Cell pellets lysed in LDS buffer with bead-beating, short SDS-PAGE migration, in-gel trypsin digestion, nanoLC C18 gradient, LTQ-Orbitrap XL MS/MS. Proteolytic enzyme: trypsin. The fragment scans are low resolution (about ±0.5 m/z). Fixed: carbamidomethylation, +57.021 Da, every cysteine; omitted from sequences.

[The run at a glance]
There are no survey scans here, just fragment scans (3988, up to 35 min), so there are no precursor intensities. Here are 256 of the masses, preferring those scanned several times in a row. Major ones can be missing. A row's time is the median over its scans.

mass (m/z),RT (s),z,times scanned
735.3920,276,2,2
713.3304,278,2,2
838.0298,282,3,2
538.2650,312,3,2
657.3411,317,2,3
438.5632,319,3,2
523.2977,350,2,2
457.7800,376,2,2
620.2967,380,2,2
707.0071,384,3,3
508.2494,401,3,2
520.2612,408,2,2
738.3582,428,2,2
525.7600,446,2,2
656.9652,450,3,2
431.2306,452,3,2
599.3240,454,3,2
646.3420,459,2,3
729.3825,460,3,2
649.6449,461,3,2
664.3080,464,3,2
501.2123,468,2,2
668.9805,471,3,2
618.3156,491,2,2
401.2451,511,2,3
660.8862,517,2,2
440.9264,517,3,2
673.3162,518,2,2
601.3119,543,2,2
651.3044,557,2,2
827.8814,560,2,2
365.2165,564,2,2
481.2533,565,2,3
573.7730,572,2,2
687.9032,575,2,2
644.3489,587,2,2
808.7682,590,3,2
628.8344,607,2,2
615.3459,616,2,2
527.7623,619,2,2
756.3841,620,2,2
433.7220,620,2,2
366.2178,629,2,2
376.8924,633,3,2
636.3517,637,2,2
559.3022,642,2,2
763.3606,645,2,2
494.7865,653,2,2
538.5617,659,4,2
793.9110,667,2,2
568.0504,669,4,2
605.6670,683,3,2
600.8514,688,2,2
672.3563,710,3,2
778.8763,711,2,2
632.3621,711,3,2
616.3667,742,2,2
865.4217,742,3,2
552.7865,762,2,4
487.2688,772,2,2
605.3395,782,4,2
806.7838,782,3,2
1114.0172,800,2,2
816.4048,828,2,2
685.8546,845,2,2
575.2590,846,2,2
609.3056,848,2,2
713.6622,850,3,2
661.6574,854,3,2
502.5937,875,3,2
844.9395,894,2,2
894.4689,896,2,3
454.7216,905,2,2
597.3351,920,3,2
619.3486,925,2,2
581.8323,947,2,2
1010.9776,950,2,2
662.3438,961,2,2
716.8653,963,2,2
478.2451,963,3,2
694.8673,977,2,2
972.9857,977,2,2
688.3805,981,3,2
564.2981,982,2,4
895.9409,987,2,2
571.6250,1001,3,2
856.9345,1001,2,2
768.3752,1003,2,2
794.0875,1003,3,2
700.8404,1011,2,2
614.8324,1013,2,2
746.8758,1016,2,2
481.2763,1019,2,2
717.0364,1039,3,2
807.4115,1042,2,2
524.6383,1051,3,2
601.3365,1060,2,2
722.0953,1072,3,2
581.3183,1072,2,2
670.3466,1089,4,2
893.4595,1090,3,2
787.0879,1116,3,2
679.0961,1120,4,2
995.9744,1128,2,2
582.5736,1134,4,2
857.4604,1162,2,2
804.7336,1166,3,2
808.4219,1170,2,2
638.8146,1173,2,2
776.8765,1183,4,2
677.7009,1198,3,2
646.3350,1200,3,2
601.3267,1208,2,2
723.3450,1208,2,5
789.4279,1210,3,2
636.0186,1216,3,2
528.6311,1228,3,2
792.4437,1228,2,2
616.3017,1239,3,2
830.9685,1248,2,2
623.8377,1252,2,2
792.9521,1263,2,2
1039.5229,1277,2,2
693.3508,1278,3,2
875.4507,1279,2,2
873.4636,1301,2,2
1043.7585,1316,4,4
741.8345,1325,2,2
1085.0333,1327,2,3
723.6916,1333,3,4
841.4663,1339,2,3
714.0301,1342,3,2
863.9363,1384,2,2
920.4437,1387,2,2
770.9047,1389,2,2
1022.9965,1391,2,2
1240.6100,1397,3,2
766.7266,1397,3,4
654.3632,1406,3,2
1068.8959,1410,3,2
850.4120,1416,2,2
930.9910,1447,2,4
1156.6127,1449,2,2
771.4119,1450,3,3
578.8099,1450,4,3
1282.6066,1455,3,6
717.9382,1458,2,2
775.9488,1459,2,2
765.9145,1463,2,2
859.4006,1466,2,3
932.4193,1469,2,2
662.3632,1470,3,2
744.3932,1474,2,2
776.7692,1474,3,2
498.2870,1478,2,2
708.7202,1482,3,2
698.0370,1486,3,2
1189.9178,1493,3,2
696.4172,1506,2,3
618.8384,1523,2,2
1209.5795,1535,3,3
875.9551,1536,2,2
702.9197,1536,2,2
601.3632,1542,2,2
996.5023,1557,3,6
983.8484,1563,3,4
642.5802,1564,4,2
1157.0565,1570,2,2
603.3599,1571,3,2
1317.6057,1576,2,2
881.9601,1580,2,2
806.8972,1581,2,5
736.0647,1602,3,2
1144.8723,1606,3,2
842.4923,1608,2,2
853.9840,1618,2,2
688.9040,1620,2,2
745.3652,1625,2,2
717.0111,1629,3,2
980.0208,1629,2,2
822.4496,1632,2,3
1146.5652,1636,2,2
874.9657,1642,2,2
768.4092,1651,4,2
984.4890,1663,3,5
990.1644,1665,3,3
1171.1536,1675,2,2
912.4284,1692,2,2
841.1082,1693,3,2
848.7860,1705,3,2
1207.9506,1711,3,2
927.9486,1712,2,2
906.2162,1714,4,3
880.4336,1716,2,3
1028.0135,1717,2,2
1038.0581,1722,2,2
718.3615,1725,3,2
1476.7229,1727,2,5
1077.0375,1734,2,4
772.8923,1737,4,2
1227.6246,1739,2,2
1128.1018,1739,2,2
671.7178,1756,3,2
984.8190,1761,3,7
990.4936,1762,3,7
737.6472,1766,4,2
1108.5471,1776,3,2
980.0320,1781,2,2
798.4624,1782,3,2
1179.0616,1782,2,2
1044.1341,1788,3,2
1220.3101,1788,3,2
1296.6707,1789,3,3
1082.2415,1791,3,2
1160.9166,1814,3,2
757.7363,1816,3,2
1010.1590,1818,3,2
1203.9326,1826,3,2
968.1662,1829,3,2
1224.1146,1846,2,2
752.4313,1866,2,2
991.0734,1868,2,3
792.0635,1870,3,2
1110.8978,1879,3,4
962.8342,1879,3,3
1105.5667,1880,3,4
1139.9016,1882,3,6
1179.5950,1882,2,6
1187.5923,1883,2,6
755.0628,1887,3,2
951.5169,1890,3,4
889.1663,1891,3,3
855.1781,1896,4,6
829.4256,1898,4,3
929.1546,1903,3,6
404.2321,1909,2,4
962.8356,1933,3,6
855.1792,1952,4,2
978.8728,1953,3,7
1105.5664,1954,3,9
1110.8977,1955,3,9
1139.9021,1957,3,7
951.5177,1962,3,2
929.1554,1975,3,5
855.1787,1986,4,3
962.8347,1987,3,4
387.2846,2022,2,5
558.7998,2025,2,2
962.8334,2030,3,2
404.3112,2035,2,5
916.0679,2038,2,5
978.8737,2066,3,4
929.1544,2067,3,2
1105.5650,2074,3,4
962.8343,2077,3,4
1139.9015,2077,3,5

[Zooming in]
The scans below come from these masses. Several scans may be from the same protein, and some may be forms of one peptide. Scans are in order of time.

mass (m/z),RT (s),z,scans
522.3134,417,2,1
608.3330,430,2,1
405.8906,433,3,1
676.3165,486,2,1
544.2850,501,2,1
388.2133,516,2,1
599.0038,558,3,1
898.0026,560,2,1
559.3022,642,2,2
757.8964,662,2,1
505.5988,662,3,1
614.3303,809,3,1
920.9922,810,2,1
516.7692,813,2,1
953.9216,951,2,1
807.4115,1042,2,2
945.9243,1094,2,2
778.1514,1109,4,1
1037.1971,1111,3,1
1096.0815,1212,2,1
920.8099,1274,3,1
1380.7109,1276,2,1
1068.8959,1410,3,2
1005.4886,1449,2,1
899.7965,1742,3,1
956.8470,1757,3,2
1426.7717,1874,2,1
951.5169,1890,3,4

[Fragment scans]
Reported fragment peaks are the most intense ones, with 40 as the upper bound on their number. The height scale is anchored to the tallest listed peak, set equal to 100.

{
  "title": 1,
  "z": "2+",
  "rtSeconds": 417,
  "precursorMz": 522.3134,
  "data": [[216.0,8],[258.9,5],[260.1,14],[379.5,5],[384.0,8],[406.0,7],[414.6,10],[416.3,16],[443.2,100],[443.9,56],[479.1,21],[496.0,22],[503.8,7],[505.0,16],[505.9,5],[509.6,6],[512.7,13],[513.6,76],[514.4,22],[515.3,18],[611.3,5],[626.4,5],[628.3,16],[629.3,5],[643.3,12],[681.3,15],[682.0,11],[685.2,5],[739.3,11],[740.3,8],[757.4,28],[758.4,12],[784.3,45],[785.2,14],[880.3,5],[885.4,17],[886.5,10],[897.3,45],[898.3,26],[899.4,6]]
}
ID: SAGANKVGVIK
Confidence: very strong, 99%
Labelled peaks:
260.1,y2
416.3,y4
643.3,y6
757.4,y7
379.5,y7++
414.6,y8++
885.4,y9
443.2,y9++
479.1,y10++
216.0,b3
628.3,b7
685.2,b8
784.3,b9
897.3,b10
626.4,y6-NH3
384.0,b5-NH3
611.3,b7-NH3
880.3,b10-NH3
513.6,precursor-H2O++
629.3,b7 isotope
758.4,y7 isotope
785.2,b9 isotope
886.5,y9 isotope
898.3,b10 isotope

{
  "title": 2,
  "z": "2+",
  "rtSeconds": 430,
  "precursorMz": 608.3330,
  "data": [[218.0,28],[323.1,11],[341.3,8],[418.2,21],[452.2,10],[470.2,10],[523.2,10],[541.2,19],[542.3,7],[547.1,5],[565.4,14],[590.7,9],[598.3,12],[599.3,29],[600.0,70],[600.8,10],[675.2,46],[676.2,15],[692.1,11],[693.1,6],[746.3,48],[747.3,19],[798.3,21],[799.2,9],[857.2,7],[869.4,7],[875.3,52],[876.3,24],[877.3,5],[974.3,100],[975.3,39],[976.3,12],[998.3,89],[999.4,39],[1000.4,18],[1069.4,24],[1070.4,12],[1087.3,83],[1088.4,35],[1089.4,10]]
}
ID: KLVEAGAEAEAK
Confidence: very strong, 99%
Labelled peaks:
218.0,y2
418.2,y4
547.1,y5
675.2,y7
746.3,y8
875.3,y9
974.3,y10
1087.3,y11
341.3,b3
470.2,b4
541.2,b5
598.3,b6
798.3,b8
869.4,b9
998.3,b10
1069.4,b11
857.2,y9-H2O
323.1,b3-H2O
452.2,b4-H2O
523.2,b5-H2O
599.3,precursor-H2O++
542.3,b5 isotope
676.2,y7 isotope
747.3,y8 isotope
799.2,b8 isotope
876.3,y9 isotope
975.3,y10 isotope
999.4,b10 isotope
1088.4,y11 isotope

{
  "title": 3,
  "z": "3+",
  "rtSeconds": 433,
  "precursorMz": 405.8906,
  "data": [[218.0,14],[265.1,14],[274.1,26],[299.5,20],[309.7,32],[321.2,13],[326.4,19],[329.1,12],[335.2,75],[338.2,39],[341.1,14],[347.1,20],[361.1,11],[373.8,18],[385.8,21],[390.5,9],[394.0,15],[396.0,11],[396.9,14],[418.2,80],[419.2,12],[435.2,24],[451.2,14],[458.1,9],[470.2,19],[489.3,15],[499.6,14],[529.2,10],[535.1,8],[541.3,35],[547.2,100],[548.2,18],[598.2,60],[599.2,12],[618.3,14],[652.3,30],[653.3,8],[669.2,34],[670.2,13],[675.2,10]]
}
Same neutral mass as scan 2, at another charge and at about the same time. Recurring here: that scan's b3, b4, b5, b6, y2, y4, y5 and y7.
ID: KLVEAGAEAEAK
Confidence: very strong, 99%
Labelled peaks:
218.0,y2
347.1,y3
418.2,y4
547.2,y5
274.1,y5++
618.3,y6
309.7,y6++
675.2,y7
338.2,y7++
373.8,y8++
341.1,b3
470.2,b4
541.3,b5
598.2,b6
299.5,b6++
669.2,b7
335.2,b7++
435.2,b9++
499.6,b10++
529.2,y5-H2O
329.1,y3-H2O or y7-H2O++
535.1,b11++ or y11-H2O++
419.2,y4 isotope
548.2,y5 isotope
599.2,b6 isotope
670.2,b7 isotope

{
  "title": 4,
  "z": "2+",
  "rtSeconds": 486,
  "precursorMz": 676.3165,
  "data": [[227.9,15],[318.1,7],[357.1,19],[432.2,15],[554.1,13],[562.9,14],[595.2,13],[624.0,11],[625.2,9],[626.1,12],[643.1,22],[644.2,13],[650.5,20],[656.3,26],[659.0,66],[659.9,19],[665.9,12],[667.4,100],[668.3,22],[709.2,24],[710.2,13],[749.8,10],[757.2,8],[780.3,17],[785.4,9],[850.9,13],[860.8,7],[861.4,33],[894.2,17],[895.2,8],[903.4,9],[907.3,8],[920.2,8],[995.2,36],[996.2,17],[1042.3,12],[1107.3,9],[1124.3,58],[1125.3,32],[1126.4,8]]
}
ID: NIETNANYNGNK
Confidence: very strong, 99%
Labelled peaks:
318.1,y3
432.2,y4
595.2,y5
709.2,y6
780.3,y7
894.2,y8
995.2,y9
1124.3,y10
562.9,y10++
227.9,b2
357.1,b3
643.1,b6
757.2,b7
920.2,b8
1107.3,y10-NH3
554.1,b5-H2O
626.1,b6-NH3
903.4,b8-NH3
667.4,precursor-H2O++
710.2,y6 isotope
895.2,y8 isotope
996.2,y9 isotope
1125.3,y10 isotope

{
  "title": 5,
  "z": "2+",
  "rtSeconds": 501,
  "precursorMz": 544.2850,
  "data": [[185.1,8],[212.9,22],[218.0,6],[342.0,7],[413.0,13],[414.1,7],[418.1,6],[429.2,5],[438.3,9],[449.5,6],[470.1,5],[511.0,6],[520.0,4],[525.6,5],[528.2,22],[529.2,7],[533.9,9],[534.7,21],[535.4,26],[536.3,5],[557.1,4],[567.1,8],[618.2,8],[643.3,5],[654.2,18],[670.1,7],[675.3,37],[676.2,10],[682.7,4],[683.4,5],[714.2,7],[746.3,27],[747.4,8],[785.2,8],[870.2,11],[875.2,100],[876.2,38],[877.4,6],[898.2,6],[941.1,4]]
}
Relative to scan 3, the neutral mass is about 128.09 Da lighter. Shared peaks include that scan's y2, y4, y6 and y7. Moved by the same mass: scan 3's b3 to 212.9 (b2 here), b4 to 342.0 (b3 here), b5 to 413.0 (b4 here), b6 to 470.1 (b5 here).
ID: LVEAGAEAEAK
Confidence: very strong, 99%
Labelled peaks:
218.0,y2
418.1,y4
618.2,y6
675.3,y7
746.3,y8
875.2,y9
438.3,y9++
212.9,b2
342.0,b3
413.0,b4
470.1,b5
670.1,b7
870.2,b9
185.1,a2
535.4,precursor-H2O++
676.2,y7 isotope
747.4,y8 isotope
876.2,y9 isotope

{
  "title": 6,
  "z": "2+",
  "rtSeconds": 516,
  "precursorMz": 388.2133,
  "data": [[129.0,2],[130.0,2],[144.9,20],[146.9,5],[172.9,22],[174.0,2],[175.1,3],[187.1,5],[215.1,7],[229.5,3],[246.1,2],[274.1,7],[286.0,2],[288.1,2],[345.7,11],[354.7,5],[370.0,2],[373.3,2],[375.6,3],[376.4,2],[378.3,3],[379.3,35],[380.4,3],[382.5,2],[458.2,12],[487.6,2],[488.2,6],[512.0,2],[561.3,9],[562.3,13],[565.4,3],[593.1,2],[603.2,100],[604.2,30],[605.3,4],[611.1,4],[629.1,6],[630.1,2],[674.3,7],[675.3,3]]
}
ID: TADELVK
Confidence: very strong, 98%
Labelled peaks:
146.9,y1
246.1,y2
488.2,y4
603.2,y5
674.3,y6
172.9,b2
288.1,b3
629.1,b6
129.0,y1-H2O
130.0,y1-NH3
611.1,b6-H2O
144.9,a2
379.3,precursor-H2O++
604.2,y5 isotope
630.1,b6 isotope
675.3,y6 isotope

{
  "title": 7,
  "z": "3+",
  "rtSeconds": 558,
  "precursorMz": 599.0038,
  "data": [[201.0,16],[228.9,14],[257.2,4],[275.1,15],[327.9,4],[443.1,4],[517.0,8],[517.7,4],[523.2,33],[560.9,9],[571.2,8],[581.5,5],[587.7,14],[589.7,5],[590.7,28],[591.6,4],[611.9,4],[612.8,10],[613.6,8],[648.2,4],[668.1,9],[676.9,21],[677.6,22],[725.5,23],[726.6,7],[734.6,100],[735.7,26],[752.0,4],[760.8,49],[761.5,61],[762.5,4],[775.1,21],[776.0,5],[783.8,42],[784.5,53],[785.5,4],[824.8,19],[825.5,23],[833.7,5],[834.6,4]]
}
ID: DLVDGAPKPVKEGVDKK
Confidence: very strong, 99%
Labelled peaks:
275.1,y2
612.8,y11++
648.2,y12++
676.9,y13++
734.6,y14++
783.8,y15++
523.2,y15+++
228.9,b2
443.1,b4
571.2,b6
668.1,b7
760.8,b15++
824.8,b16++
257.2,y2-H2O
201.0,a2
560.9,b11++ or y16+++

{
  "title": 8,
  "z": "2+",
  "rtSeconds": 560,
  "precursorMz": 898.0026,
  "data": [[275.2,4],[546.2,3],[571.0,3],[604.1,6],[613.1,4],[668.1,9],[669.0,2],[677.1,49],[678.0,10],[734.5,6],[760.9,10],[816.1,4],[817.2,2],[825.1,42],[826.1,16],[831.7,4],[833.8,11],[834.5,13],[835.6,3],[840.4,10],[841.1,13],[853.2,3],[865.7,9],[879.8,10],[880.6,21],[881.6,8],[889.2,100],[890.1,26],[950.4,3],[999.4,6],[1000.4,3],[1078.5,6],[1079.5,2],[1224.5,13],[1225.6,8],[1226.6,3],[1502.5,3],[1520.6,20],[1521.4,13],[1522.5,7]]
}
Same neutral mass as scan 7, in a different charge state and at about the same time. Shared peaks include scan 7's b6, b7, b15++, b16++, y2, y13++ and y14++.
ID: DLVDGAPKPVKEGVDKK
Confidence: very strong, 99%
Labelled peaks:
275.2,y2
546.2,y5
999.4,y9
1224.5,y11
677.1,y13++
734.5,y14++
840.4,y16++
571.0,b6
668.1,b7
1520.6,b15
760.9,b15++
825.1,b16++
1502.5,b15-H2O
889.2,precursor-H2O++
669.0,b7 isotope
1000.4,y9 isotope
1225.6,y11 isotope
1521.4,b15 isotope

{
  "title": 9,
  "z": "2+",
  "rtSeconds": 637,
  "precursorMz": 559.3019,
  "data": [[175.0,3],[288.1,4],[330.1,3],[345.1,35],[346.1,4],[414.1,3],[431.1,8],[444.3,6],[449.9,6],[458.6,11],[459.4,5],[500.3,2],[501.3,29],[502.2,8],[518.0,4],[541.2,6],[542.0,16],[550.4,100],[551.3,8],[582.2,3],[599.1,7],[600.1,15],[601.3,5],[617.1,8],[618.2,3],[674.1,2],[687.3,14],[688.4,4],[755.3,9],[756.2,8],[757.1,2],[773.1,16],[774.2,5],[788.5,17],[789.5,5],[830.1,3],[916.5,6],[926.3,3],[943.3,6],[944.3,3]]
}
ID: SNQTSVGVGIR
Confidence: very strong, 99%
Labelled peaks:
175.0,y1
288.1,y2
345.1,y3
444.3,y4
501.3,y5
687.3,y7
788.5,y8
916.5,y9
458.6,y9++
330.1,b3
431.1,b4
518.0,b5
617.1,b6
674.1,b7
773.1,b8
830.1,b9
943.3,b10
582.2,y6-H2O
414.1,b4-NH3
500.3,b5-H2O
599.1,b6-H2O
755.3,b8-H2O
926.3,b10-NH3
600.1,y6 or b6-NH3
550.4,precursor-H2O++
502.2,y5 isotope
618.2,b6 isotope
688.4,y7 isotope
774.2,b8 isotope
789.5,y8 isotope
944.3,b10 isotope

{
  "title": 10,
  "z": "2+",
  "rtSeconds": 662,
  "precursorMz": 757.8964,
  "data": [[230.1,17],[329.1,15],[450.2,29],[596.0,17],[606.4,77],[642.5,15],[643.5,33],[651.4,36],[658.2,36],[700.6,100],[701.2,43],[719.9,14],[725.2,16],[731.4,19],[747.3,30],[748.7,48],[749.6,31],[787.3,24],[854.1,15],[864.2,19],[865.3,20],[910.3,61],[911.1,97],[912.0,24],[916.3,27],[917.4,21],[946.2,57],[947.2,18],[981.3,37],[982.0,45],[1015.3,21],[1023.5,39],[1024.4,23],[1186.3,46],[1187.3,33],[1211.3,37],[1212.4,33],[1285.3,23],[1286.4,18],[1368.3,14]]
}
ID: TQVYGTVDYNKVK
Confidence: very strong, 99%
Labelled peaks:
651.4,y5
865.3,y7
1023.5,y9
1186.3,y10
643.5,y11++
230.1,b2
329.1,b3
864.2,b8
731.4,b7-H2O
748.7,precursor-H2O++
1024.4,y9 isotope
1187.3,y10 isotope

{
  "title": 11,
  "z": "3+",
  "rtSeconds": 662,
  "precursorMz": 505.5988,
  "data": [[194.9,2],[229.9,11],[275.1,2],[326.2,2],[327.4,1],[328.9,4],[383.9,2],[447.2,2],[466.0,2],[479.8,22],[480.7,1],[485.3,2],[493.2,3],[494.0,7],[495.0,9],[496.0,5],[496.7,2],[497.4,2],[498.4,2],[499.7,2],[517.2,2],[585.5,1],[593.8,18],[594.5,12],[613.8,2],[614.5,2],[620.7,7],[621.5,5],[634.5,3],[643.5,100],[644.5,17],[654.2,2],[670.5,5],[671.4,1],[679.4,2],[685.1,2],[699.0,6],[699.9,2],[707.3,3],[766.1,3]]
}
The same neutral mass as scan 10, in a different charge state and at about the same time. Recurring here: scan 10's b2, b3 and y11++.
ID: TQVYGTVDYNKVK
Confidence: very strong, 98%
Labelled peaks:
766.1,y6
593.8,y10++
643.5,y11++
707.3,y12++
229.9,b2
328.9,b3

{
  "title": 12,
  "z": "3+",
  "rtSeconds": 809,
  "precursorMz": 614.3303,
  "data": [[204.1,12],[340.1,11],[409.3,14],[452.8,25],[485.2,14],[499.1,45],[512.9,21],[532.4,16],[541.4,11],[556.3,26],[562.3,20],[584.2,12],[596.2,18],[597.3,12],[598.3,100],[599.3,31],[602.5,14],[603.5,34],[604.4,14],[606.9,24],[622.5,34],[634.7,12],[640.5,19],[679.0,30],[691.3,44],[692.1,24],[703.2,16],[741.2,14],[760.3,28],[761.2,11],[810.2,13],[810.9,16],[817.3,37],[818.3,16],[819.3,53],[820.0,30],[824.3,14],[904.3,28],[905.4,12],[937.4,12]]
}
ID: VKDAALPELSGGGNATGVGK
Confidence: very strong, 99%
Labelled peaks:
204.1,y2
703.2,y8
760.3,y9
817.3,y10
409.3,y10++
904.3,y11
452.8,y11++
622.5,y14++
679.0,y15++
485.2,b5
824.3,b8
937.4,b9
512.9,b10++
541.4,b11++
691.3,b15++
819.3,b18++
532.4,b11-H2O++ or y6
598.3,b13++ or b6
761.2,y9 isotope
818.3,y10 isotope
905.4,y11 isotope

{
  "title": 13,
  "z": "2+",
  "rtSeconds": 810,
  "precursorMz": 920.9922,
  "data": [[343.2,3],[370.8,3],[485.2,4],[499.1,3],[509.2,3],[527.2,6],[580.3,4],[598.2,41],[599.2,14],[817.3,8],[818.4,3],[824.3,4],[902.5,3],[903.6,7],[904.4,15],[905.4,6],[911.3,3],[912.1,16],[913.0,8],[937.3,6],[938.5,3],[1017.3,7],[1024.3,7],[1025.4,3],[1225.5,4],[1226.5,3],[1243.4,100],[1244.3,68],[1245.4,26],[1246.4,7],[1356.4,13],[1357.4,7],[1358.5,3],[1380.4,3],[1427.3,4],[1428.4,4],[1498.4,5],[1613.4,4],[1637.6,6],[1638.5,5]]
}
The same neutral mass as scan 12, in a different charge state and at about the same time. Recurring here: scan 12's b5, b8, b9, y10 and y11.
ID: VKDAALPELSGGGNATGVGK
Confidence: very strong, 99%
Labelled peaks:
817.3,y10
904.4,y11
1017.3,y12
509.2,y12++
1243.4,y14
1356.4,y15
1498.4,y17
485.2,b5
598.2,b6
824.3,b8
937.3,b9
1024.3,b10
1380.4,b15
1637.6,b18
1225.5,y14-H2O
580.3,b6-H2O
912.1,precursor-H2O++
599.2,b6 isotope
818.4,y10 isotope
905.4,y11 isotope
938.5,b9 isotope
1025.4,b10 isotope
1244.3,y14 isotope
1357.4,y15 isotope
1638.5,b18 isotope

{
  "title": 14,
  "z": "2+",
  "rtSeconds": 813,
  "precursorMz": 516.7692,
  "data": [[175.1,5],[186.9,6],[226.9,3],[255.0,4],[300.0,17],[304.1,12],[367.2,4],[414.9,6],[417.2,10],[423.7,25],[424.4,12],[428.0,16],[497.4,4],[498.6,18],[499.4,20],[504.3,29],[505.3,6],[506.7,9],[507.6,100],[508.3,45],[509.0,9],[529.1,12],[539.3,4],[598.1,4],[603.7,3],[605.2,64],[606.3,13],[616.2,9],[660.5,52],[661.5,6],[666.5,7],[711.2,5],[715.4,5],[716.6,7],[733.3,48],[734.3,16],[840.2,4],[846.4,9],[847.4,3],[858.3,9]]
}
ID: DALQTSLER
Confidence: very strong, 99%
Labelled peaks:
175.1,y1
304.1,y2
417.2,y3
504.3,y4
605.2,y5
733.3,y6
367.2,y6++
846.4,y7
423.7,y7++
186.9,b2
300.0,b3
428.0,b4
529.1,b5
616.2,b6
858.3,b8
715.4,y6-H2O
598.1,b6-H2O
711.2,b7-H2O
840.2,b8-H2O
507.6,precursor-H2O++
505.3,y4 isotope
606.3,y5 isotope
734.3,y6 isotope
847.4,y7 isotope

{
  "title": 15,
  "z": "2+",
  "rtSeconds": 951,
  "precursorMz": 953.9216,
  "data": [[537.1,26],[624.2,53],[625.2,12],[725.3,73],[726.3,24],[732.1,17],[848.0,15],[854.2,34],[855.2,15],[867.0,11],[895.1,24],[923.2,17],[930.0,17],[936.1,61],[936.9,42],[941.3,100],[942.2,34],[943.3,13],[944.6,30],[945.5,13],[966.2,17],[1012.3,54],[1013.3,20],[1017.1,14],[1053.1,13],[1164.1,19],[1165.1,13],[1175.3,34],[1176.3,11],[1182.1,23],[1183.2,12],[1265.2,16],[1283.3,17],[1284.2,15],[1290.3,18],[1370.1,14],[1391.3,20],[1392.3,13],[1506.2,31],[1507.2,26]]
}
ID: SSLIDTDYASETSNM[Oxidation]TR
Confidence: very strong, 99%
Labelled peaks:
537.1,y4
624.2,y5
725.3,y6
854.2,y7
941.3,y8
1012.3,y9
1175.3,y10
1290.3,y11
1391.3,y12
1506.2,y13
867.0,y15++
732.1,b7
895.1,b8
966.2,b9
1053.1,b10
1182.1,b11
1283.3,b12
923.2,y8-H2O
944.6,precursor-H2O++
625.2,y5 isotope
726.3,y6 isotope
855.2,y7 isotope
942.2,y8 isotope
1013.3,y9 isotope
1176.3,y10 isotope
1183.2,b11 isotope
1284.2,b12 isotope
1392.3,y12 isotope
1507.2,y13 isotope

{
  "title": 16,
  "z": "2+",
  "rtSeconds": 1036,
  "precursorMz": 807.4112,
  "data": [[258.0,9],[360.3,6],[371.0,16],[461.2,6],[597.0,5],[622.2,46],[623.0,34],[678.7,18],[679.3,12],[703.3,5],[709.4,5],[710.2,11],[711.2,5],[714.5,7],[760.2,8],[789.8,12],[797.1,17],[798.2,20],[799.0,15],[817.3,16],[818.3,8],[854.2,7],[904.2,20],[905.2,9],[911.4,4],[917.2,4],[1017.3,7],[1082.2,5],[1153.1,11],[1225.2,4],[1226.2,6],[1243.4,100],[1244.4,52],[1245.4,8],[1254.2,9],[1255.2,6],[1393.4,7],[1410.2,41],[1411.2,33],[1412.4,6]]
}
Relative to scan 12, this peptide measures about 227.16 Da lighter. Shared peaks include that scan's y8, y9, y10, y11, y14++ and y15++. Shifted by that mass: that scan's b5 to 258.0 (b3 here), b8 to 597.0 (b6 here), b9 to 710.2 (b7 here).
ID: DAALPELSGGGNATGVGK
Confidence: very strong, 99%
Labelled peaks:
360.3,y4
461.2,y5
703.3,y8
760.2,y9
817.3,y10
904.2,y11
1017.3,y12
1243.4,y14
622.2,y14++
678.7,y15++
714.5,y16++
258.0,b3
371.0,b4
597.0,b6
710.2,b7
797.1,b8
854.2,b9
911.4,b10
1082.2,b12
1153.1,b13
1254.2,b14
1393.4,b16-NH3
798.2,precursor-H2O++
711.2,b7 isotope
818.3,y10 isotope
905.2,y11 isotope
1244.4,y14 isotope
1255.2,b14 isotope

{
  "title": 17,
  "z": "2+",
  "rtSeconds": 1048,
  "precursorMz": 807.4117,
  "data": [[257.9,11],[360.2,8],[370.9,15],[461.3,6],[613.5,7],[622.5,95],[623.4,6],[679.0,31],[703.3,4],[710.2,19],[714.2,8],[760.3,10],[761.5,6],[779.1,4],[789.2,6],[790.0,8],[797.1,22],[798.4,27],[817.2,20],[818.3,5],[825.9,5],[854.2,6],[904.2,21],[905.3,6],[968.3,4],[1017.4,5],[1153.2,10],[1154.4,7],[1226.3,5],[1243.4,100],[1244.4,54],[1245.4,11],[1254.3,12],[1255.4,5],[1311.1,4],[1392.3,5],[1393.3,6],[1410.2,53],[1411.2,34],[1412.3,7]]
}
The same precursor as scan 16 and at about the same time. The peaks in common include scan 16's y9, y10, y11, y12, y14, y14++, y15++ and y16++.
ID: DAALPELSGGGNATGVGK
Confidence: very strong, 99%
Labelled peaks:
360.2,y4
703.3,y8
760.3,y9
817.2,y10
904.2,y11
1017.4,y12
1243.4,y14
622.5,y14++
679.0,y15++
714.2,y16++
257.9,b3
370.9,b4
710.2,b7
797.1,b8
854.2,b9
968.3,b11
1153.2,b13
1254.3,b14
1410.2,b16
779.1,b8-H2O
1392.3,b16-H2O
1393.3,b16-NH3
798.4,precursor-H2O++
818.3,y10 isotope
905.3,y11 isotope
1244.4,y14 isotope
1255.4,b14 isotope
1411.2,b16 isotope

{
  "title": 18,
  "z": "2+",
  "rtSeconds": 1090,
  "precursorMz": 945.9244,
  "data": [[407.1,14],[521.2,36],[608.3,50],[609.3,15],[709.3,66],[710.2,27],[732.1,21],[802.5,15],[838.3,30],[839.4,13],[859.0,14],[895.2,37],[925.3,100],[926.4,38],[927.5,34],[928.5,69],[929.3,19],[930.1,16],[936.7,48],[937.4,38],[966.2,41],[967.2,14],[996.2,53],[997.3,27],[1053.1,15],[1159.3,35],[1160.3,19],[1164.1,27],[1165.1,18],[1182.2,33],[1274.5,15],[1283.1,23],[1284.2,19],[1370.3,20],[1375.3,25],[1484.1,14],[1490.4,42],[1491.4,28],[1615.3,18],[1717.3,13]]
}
Relative to scan 15, the neutral mass is about 15.99 Da lighter. Recurring here: scan 15's b7, b8, b9, b10 and b11. Shifted by that mass: scan 15's y4 to 521.2, y5 to 608.3, y6 to 709.3, y7 to 838.3, y8 to 925.3.
ID: SSLIDTDYASETSNMTR
Confidence: very strong, 99%
Labelled peaks:
407.1,y3
521.2,y4
608.3,y5
709.3,y6
838.3,y7
925.3,y8
996.2,y9
1159.3,y10
1274.5,y11
1375.3,y12
1490.4,y13
802.5,y14++
859.0,y15++
732.1,b7
895.2,b8
966.2,b9
1053.1,b10
1182.2,b11
1370.3,b13
1615.3,b15
1164.1,b11-H2O
936.7,precursor-H2O++
609.3,y5 isotope
710.2,y6 isotope
839.4,y7 isotope
926.4,y8 isotope
967.2,b9 isotope
997.3,y9 isotope
1160.3,y10 isotope
1165.1,b11-H2O isotope
1491.4,y13 isotope

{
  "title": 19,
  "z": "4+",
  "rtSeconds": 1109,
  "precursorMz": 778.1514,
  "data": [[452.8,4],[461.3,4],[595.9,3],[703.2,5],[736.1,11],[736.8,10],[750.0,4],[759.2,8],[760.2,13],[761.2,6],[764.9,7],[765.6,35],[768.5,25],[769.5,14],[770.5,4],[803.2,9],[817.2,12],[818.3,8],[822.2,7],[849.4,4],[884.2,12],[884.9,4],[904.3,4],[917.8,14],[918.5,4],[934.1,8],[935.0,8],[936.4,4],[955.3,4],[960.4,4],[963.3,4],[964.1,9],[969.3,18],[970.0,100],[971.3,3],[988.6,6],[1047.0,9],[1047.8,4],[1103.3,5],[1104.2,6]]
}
Against scan 12, this peptide measures about 1268.61 Da heavier. Shared peaks include scan 12's y8, y9, y10, y11 and y11++.
ID: TQVYGTVDYNKVKDAALPELSGGGNATGVGK
Confidence: strong, 90%
Labelled peaks:
461.3,y5
703.2,y8
760.2,y9
817.2,y10
904.3,y11
452.8,y11++
750.0,y17++
934.1,b17++
1047.0,b19++
736.1,b20+++
803.2,b23+++
917.8,b27+++
970.0,b29+++
761.2,y9 isotope

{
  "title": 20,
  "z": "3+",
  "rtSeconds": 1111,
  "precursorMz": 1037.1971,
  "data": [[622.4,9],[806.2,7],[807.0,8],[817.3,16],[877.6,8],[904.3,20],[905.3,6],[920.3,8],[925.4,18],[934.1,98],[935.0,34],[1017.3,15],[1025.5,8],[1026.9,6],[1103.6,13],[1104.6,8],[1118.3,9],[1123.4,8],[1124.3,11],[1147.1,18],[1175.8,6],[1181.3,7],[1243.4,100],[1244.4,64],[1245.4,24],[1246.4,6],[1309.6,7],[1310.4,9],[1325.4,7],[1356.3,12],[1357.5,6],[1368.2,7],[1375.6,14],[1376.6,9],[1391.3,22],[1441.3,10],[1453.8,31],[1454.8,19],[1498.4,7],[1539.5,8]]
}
The same neutral mass as scan 19, in a different charge state and at about the same time. Shared peaks include scan 19's b17++, y10 and y11.
ID: TQVYGTVDYNKVKDAALPELSGGGNATGVGK
Confidence: very strong, 99%
Labelled peaks:
817.3,y10
904.3,y11
1017.3,y12
1243.4,y14
622.4,y14++
1181.3,y24++
1309.6,y27++
1391.3,y28++
806.2,b14++
934.1,b17++
1103.6,b20++
1147.1,b21++
1375.6,b27++
1453.8,b29++
1124.3,b10-NH3
925.4,b17-NH3++ or b17-H2O++
905.3,y11 isotope
1244.4,y14 isotope

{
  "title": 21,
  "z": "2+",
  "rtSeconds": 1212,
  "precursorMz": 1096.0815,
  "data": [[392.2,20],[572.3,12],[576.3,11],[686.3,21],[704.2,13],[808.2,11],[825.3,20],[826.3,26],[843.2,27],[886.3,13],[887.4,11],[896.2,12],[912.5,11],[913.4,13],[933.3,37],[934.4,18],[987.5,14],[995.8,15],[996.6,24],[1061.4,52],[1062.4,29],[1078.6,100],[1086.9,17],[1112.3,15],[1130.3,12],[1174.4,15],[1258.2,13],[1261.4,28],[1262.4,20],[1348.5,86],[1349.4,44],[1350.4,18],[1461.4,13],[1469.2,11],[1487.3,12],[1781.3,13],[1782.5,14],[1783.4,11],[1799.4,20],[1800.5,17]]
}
ID: SLSLNTNISSLQTQQALSASK
Confidence: very strong, 99%
Labelled peaks:
392.2,y4
576.3,y6
704.2,y7
933.3,y9
1061.4,y10
1174.4,y11
1261.4,y12
1348.5,y13
1461.4,y14
896.2,y17++
995.8,y19++
843.2,b8
1130.3,b11
1258.2,b12
1487.3,b14
825.3,b8-H2O
826.3,b8-NH3
913.4,b9-NH3
1112.3,b11-H2O
1086.9,precursor-H2O++
934.4,y9 isotope
1062.4,y10 isotope
1262.4,y12 isotope
1349.4,y13 isotope

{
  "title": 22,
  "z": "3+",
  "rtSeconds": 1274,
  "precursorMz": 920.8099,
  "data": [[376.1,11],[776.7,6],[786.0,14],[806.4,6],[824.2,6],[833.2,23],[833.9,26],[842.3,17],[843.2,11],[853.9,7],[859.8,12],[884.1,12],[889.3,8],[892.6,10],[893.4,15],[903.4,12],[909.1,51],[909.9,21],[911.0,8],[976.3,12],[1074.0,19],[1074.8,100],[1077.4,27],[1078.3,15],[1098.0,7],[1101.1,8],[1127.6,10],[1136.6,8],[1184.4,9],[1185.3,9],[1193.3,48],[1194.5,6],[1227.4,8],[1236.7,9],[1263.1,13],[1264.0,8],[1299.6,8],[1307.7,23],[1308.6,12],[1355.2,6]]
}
ID: ANLGAQQSGLNSTINTLTSNNTALSAAK
Confidence: weak, 60%
Labelled peaks:
376.1,y4
889.3,y9
976.3,y10
1077.4,y11
853.9,y17++
786.0,b16++
842.3,b17++
893.4,b18++
1101.1,b22++
1136.6,b23++
1193.3,b24++
1236.7,b25++
1307.7,b27++
776.7,b16-H2O++
833.2,b17-H2O++
884.1,b18-H2O++
1127.6,b23-H2O++
1227.4,b25-H2O++
1263.1,b26-H2O++
1078.3,y11 isotope

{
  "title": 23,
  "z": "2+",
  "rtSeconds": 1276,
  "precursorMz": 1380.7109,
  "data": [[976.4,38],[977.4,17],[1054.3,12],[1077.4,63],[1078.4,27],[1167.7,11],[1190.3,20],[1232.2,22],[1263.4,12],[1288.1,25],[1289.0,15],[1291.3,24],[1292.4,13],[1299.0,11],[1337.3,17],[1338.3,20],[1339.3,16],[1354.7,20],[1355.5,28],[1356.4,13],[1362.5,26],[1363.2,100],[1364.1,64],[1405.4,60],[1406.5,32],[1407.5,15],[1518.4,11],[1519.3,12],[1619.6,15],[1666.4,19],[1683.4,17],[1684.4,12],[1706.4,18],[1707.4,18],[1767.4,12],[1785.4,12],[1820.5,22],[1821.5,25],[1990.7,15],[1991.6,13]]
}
ID: ANLGAQQSGLNSTINTLTSNNTALSAAK
Confidence: strong, 90%
Labelled peaks:
976.4,y10
1077.4,y11
1190.3,y12
1291.3,y13
1405.4,y14
1518.4,y15
1619.6,y16
1820.5,y18
1990.7,y20
1288.1,y26++
1054.3,b11
1355.5,b14
1683.4,b17
1337.3,b14-H2O
1338.3,b14-NH3
1666.4,b17-NH3
1767.4,b18-NH3
977.4,y10 isotope
1078.4,y11 isotope
1292.4,y13 isotope
1339.3,b14-NH3 isotope
1356.4,b14 isotope
1406.5,y14 isotope
1519.3,y15 isotope
1684.4,b17 isotope
1821.5,y18 isotope
1991.6,y20 isotope

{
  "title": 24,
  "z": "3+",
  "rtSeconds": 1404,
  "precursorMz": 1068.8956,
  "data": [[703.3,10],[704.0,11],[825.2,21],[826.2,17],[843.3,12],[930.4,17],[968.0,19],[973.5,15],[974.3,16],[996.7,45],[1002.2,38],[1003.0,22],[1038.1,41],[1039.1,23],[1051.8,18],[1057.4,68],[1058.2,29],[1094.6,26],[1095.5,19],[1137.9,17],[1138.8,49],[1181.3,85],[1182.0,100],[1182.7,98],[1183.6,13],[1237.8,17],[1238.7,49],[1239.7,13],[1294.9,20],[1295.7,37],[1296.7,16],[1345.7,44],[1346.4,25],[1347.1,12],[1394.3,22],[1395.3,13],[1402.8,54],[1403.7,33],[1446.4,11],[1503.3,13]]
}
ID: SLSLNTNISSLQTQQALSASKDALQTSLER
Confidence: strong, 90%
Labelled peaks:
974.3,y18++
1038.1,y19++
1094.6,y20++
1137.9,y21++
1182.0,y22++
1345.7,y25++
1402.8,y26++
1503.3,y28++
1002.2,y28+++
843.3,b8
930.4,b9

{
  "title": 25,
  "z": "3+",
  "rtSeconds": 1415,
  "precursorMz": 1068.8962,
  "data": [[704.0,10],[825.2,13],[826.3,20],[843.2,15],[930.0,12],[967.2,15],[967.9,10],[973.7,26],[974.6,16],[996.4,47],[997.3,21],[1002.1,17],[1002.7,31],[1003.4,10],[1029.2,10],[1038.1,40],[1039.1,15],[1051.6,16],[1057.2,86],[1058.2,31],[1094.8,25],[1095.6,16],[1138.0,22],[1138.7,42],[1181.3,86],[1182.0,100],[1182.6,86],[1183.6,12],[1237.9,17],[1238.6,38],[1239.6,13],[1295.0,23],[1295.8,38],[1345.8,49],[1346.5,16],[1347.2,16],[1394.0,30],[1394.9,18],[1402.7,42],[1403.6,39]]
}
Same precursor as scan 24 and at about the same time. The peaks in common include scan 24's y19++, y20++, y21++, y22++, y25++ and y26++.
ID: SLSLNTNISSLQTQQALSASKDALQTSLER
Confidence: strong, 90%
Labelled peaks:
1038.1,y19++
1094.8,y20++
1138.0,y21++
1182.0,y22++
1238.6,y23++
1345.8,y25++
1402.7,y26++
1029.2,y19-H2O++

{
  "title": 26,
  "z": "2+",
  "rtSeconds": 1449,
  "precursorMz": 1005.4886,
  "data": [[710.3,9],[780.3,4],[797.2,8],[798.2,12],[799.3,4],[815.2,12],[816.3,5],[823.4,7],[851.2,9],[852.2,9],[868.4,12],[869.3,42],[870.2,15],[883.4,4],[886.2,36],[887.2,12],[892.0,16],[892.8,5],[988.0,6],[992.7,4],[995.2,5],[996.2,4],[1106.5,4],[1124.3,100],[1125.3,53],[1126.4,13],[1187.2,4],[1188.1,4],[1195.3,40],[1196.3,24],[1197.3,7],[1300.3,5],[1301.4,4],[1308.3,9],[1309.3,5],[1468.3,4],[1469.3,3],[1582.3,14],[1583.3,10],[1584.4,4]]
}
ID: NITVNCIAPGFIDTDMTK
Confidence: strong, 90%
Labelled peaks:
710.3,y6
823.4,y7
1124.3,y10
1195.3,y11
1308.3,y12
1468.3,y13
1582.3,y14
892.0,y16++
815.2,b7
886.2,b8
1300.3,b12
1106.5,y10-H2O
797.2,b7-H2O
798.2,b7-NH3
868.4,b8-H2O
869.3,b8-NH3
799.3,b7-NH3 isotope
816.3,b7 isotope
870.2,b8-NH3 isotope
887.2,b8 isotope
1125.3,y10 isotope
1196.3,y11 isotope
1301.4,b12 isotope
1309.3,y12 isotope
1469.3,y13 isotope
1583.3,y14 isotope

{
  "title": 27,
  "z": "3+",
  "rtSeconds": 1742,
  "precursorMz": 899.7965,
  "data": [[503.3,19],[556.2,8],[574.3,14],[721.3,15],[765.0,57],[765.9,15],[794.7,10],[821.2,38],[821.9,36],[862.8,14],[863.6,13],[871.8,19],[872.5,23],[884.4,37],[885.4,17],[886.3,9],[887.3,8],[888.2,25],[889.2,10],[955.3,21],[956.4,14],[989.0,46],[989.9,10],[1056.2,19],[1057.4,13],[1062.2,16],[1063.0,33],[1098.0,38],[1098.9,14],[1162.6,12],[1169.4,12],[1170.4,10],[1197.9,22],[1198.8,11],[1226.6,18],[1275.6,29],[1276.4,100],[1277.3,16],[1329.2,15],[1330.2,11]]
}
ID: QGATVVGTATSEAGVQAITAYFAEAGVK
Confidence: strong, 90%
Labelled peaks:
503.3,y5
574.3,y6
721.3,y7
884.4,y8
955.3,y9
1056.2,y10
1169.4,y11
556.2,b6
765.0,b17++
821.2,b18++
871.8,b19++
989.0,b21++
1063.0,b22++
1098.0,b23++
1162.6,b24++
1197.9,b25++
1226.6,b26++
1276.4,b27++
862.8,y17++ or b19-H2O++
885.4,y8 isotope
956.4,y9 isotope
1057.4,y10 isotope
1170.4,y11 isotope

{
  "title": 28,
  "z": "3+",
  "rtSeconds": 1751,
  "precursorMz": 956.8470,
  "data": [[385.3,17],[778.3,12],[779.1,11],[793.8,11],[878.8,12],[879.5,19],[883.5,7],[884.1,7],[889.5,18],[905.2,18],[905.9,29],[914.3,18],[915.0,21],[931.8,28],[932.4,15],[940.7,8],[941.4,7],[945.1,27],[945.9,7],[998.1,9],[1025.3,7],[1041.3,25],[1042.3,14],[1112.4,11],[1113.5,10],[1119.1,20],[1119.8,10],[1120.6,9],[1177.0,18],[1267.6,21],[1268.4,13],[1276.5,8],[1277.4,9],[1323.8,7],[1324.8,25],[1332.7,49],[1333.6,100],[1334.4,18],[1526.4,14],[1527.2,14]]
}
ID: QNILQQAGTAM[Oxidation]LAQANSAPNSILSLLKG
Confidence: weak, 60%
Labelled peaks:
1112.4,y11
1025.3,b10
878.8,b17++
1177.0,b23++
1276.5,b25++
1333.6,b26++
778.3,b15++ or b7-H2O
914.3,b18++ or y18-NH3++
1267.6,b12-H2O or b25-H2O++

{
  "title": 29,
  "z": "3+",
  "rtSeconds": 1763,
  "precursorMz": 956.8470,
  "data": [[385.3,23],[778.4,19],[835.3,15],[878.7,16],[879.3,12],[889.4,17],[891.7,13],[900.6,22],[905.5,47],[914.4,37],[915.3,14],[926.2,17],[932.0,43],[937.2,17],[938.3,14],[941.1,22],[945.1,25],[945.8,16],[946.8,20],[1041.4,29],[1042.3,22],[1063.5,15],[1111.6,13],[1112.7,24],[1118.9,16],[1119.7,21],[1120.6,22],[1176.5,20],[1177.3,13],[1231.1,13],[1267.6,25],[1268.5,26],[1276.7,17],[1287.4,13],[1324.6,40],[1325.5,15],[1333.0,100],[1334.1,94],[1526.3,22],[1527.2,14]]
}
ID: QNILQQAGTAM[Oxidation]LAQANSAPNSILSLLKG
Confidence: weak, 60%
Labelled peaks:
1041.4,y10
1112.7,y11
879.3,b17++
914.4,b18++
1120.6,b22++
1176.5,b23++
1276.7,b25++
1333.0,b26++
905.5,b18-H2O++
1324.6,b26-H2O++
778.4,b15++ or b7-H2O
835.3,b16++ or b8-H2O
1063.5,b21++ or y22-H2O++
1267.6,b12-H2O or b25-H2O++
1042.3,y10 isotope

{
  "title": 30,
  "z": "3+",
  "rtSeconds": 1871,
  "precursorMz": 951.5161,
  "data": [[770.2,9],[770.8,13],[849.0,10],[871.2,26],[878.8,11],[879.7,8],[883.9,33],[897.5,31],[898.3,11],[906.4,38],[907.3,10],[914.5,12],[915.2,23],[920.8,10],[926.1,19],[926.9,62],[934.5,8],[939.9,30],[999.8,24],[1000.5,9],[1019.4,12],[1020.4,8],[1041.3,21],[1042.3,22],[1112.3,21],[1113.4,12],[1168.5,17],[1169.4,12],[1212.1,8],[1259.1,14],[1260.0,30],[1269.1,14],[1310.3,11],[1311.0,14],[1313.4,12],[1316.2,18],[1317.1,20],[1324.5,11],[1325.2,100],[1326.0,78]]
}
ID: QNILQQAGTAMLAQANSAPNSILSLLKG
Confidence: weak, 60%
Labelled peaks:
1041.3,y10
1313.4,y13
849.0,y17++
914.5,y18++
1000.5,y20++
770.2,b15++
906.4,b18++
1168.5,b23++
1212.1,b24++
1325.2,b26++
897.5,b18-H2O++
1316.2,b26-H2O++
1112.3,y11 or b22++

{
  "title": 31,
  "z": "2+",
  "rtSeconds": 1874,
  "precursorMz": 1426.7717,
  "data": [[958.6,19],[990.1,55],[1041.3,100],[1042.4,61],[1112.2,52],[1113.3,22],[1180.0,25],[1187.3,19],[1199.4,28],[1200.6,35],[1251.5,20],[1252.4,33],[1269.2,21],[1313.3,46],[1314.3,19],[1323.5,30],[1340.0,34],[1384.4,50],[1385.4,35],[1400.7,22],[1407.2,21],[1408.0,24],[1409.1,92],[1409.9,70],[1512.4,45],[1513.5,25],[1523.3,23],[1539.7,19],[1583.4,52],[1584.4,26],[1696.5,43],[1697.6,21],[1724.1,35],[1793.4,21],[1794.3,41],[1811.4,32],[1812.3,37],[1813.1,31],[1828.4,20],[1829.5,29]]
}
ID: QNILQQAGTAMLAQANSAPNSILSLLKG
Confidence: strong, 90%
Labelled peaks:
1041.3,y10
1112.2,y11
1199.4,y12
1313.3,y13
1384.4,y14
1512.4,y15
1583.4,y16
1696.5,y17
1269.2,b12
1811.4,b18
1042.4,y10 isotope
1113.3,y11 isotope
1314.3,y13 isotope
1385.4,y14 isotope
1513.5,y15 isotope
1584.4,y16 isotope
1697.6,y17 isotope
1812.3,b18 isotope

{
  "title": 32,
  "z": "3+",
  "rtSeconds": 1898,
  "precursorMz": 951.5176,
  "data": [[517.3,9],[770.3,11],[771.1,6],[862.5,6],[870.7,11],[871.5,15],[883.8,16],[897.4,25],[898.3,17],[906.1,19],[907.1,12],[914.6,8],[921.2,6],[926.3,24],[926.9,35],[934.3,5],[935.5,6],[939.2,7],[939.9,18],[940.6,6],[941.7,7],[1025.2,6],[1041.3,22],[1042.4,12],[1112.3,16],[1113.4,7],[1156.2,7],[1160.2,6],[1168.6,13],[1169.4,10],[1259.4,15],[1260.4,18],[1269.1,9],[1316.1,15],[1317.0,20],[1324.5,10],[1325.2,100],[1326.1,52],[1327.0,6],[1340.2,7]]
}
ID: QNILQQAGTAMLAQANSAPNSILSLLKG
Confidence: weak, 60%
Labelled peaks:
517.3,y5
1041.3,y10
1112.3,y11
914.6,y18++
1025.2,b10
1156.2,b11
1340.2,b13
770.3,b15++
870.7,b17++
1168.6,b23++
1325.2,b26++
897.4,b18-H2O++
1259.4,b25-H2O++
1316.1,b26-H2O++
906.1,b18++ or y18-NH3++
926.3,y9-H2O or a9
1042.4,y10 isotope
1113.4,y11 isotope

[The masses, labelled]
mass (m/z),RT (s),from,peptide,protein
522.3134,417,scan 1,SAGANKVGVIK,rplL
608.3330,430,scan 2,KLVEAGAEAEAK,rplL
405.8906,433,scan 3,KLVEAGAEAEAK,rplL
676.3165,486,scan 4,NIETNANYNGNK,hag
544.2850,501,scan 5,LVEAGAEAEAK,rplL
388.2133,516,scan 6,TADELVK,rplL
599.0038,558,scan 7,DLVDGAPKPVKEGVDKK,rplL
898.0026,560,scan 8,DLVDGAPKPVKEGVDKK,rplL
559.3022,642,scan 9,SNQTSVGVGIR,Porin (A0A7X2HQK6)
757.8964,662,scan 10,TQVYGTVDYNKVK,Porin (A0A7X2HQK6)
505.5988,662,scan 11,TQVYGTVDYNKVK,Porin (A0A7X2HQK6)
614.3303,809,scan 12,VKDAALPELSGGGNATGVGK,Porin (A0A7X2HQK6)
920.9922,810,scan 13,VKDAALPELSGGGNATGVGK,Porin (A0A7X2HQK6)
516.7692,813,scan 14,DALQTSLER,hag
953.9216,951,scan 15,SSLIDTDYASETSNM[Oxidation]TR,hag
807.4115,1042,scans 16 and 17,DAALPELSGGGNATGVGK,Porin (A0A7X2HQK6)
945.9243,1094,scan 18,SSLIDTDYASETSNMTR,hag
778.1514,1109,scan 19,TQVYGTVDYNKVKDAALPELSGGGNATGVGK,Porin (A0A7X2HQK6)
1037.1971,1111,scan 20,TQVYGTVDYNKVKDAALPELSGGGNATGVGK,Porin (A0A7X2HQK6)
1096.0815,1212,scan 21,SLSLNTNISSLQTQQALSASK,hag
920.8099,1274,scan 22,ANLGAQQSGLNSTINTLTSNNTALSAAK (uncertain),"hag, if the peptide is right"
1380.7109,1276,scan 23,ANLGAQQSGLNSTINTLTSNNTALSAAK,hag
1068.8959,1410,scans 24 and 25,SLSLNTNISSLQTQQALSASKDALQTSLER,hag
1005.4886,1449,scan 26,NITVNCIAPGFIDTDMTK,3-oxoacyl-[acyl-carrier-protein] reductase (A0ABN9HXP6)
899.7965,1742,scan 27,QGATVVGTATSEAGVQAITAYFAEAGVK,3-oxoacyl-[acyl-carrier-protein] reductase (A0ABN9HXP6)
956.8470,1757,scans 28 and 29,QNILQQAGTAM[Oxidation]LAQANSAPNSILSLLKG (uncertain),"hag, if the peptide is right"
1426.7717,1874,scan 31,QNILQQAGTAMLAQANSAPNSILSLLKG,hag
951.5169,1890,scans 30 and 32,QNILQQAGTAMLAQANSAPNSILSLLKG (uncertain),"hag, if the peptide is right"

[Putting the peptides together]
- Scans 1, 2, 3, 5, 6, 7 and 8: 5 peptides of Large ribosomal subunit protein bL12 (rplL, B2UEN7, Ralstonia pickettii). These scans cover residues 64-74 and 89-124 of its 124 residues.
- Scans 4, 14, 15, 18, 21, 23, 24, 25 and 31: 7 peptides of Flagellin (hag, A0A2P4RBS1, Ralstonia pickettii). These scans cover residues 2-31, 125-136 and 201-273 of its 273 residues. Scans 22, 28, 29, 30 and 32 may belong here too.
- Scans 9, 10, 11, 12, 13, 16, 17, 19 and 20: 5 peptides of Porin (GJQ57_19625, A0A7X2HQK6, Ralstonia pickettii). These scans cover residues 332-373 of its 376 residues.
- Scans 26 and 27: 2 peptides of 3-oxoacyl-[acyl-carrier-protein] reductase (fabG_5, A0ABN9HXP6, Ralstonia pickettii). These scans cover residues 30-57 and 178-195 of its 249 residues.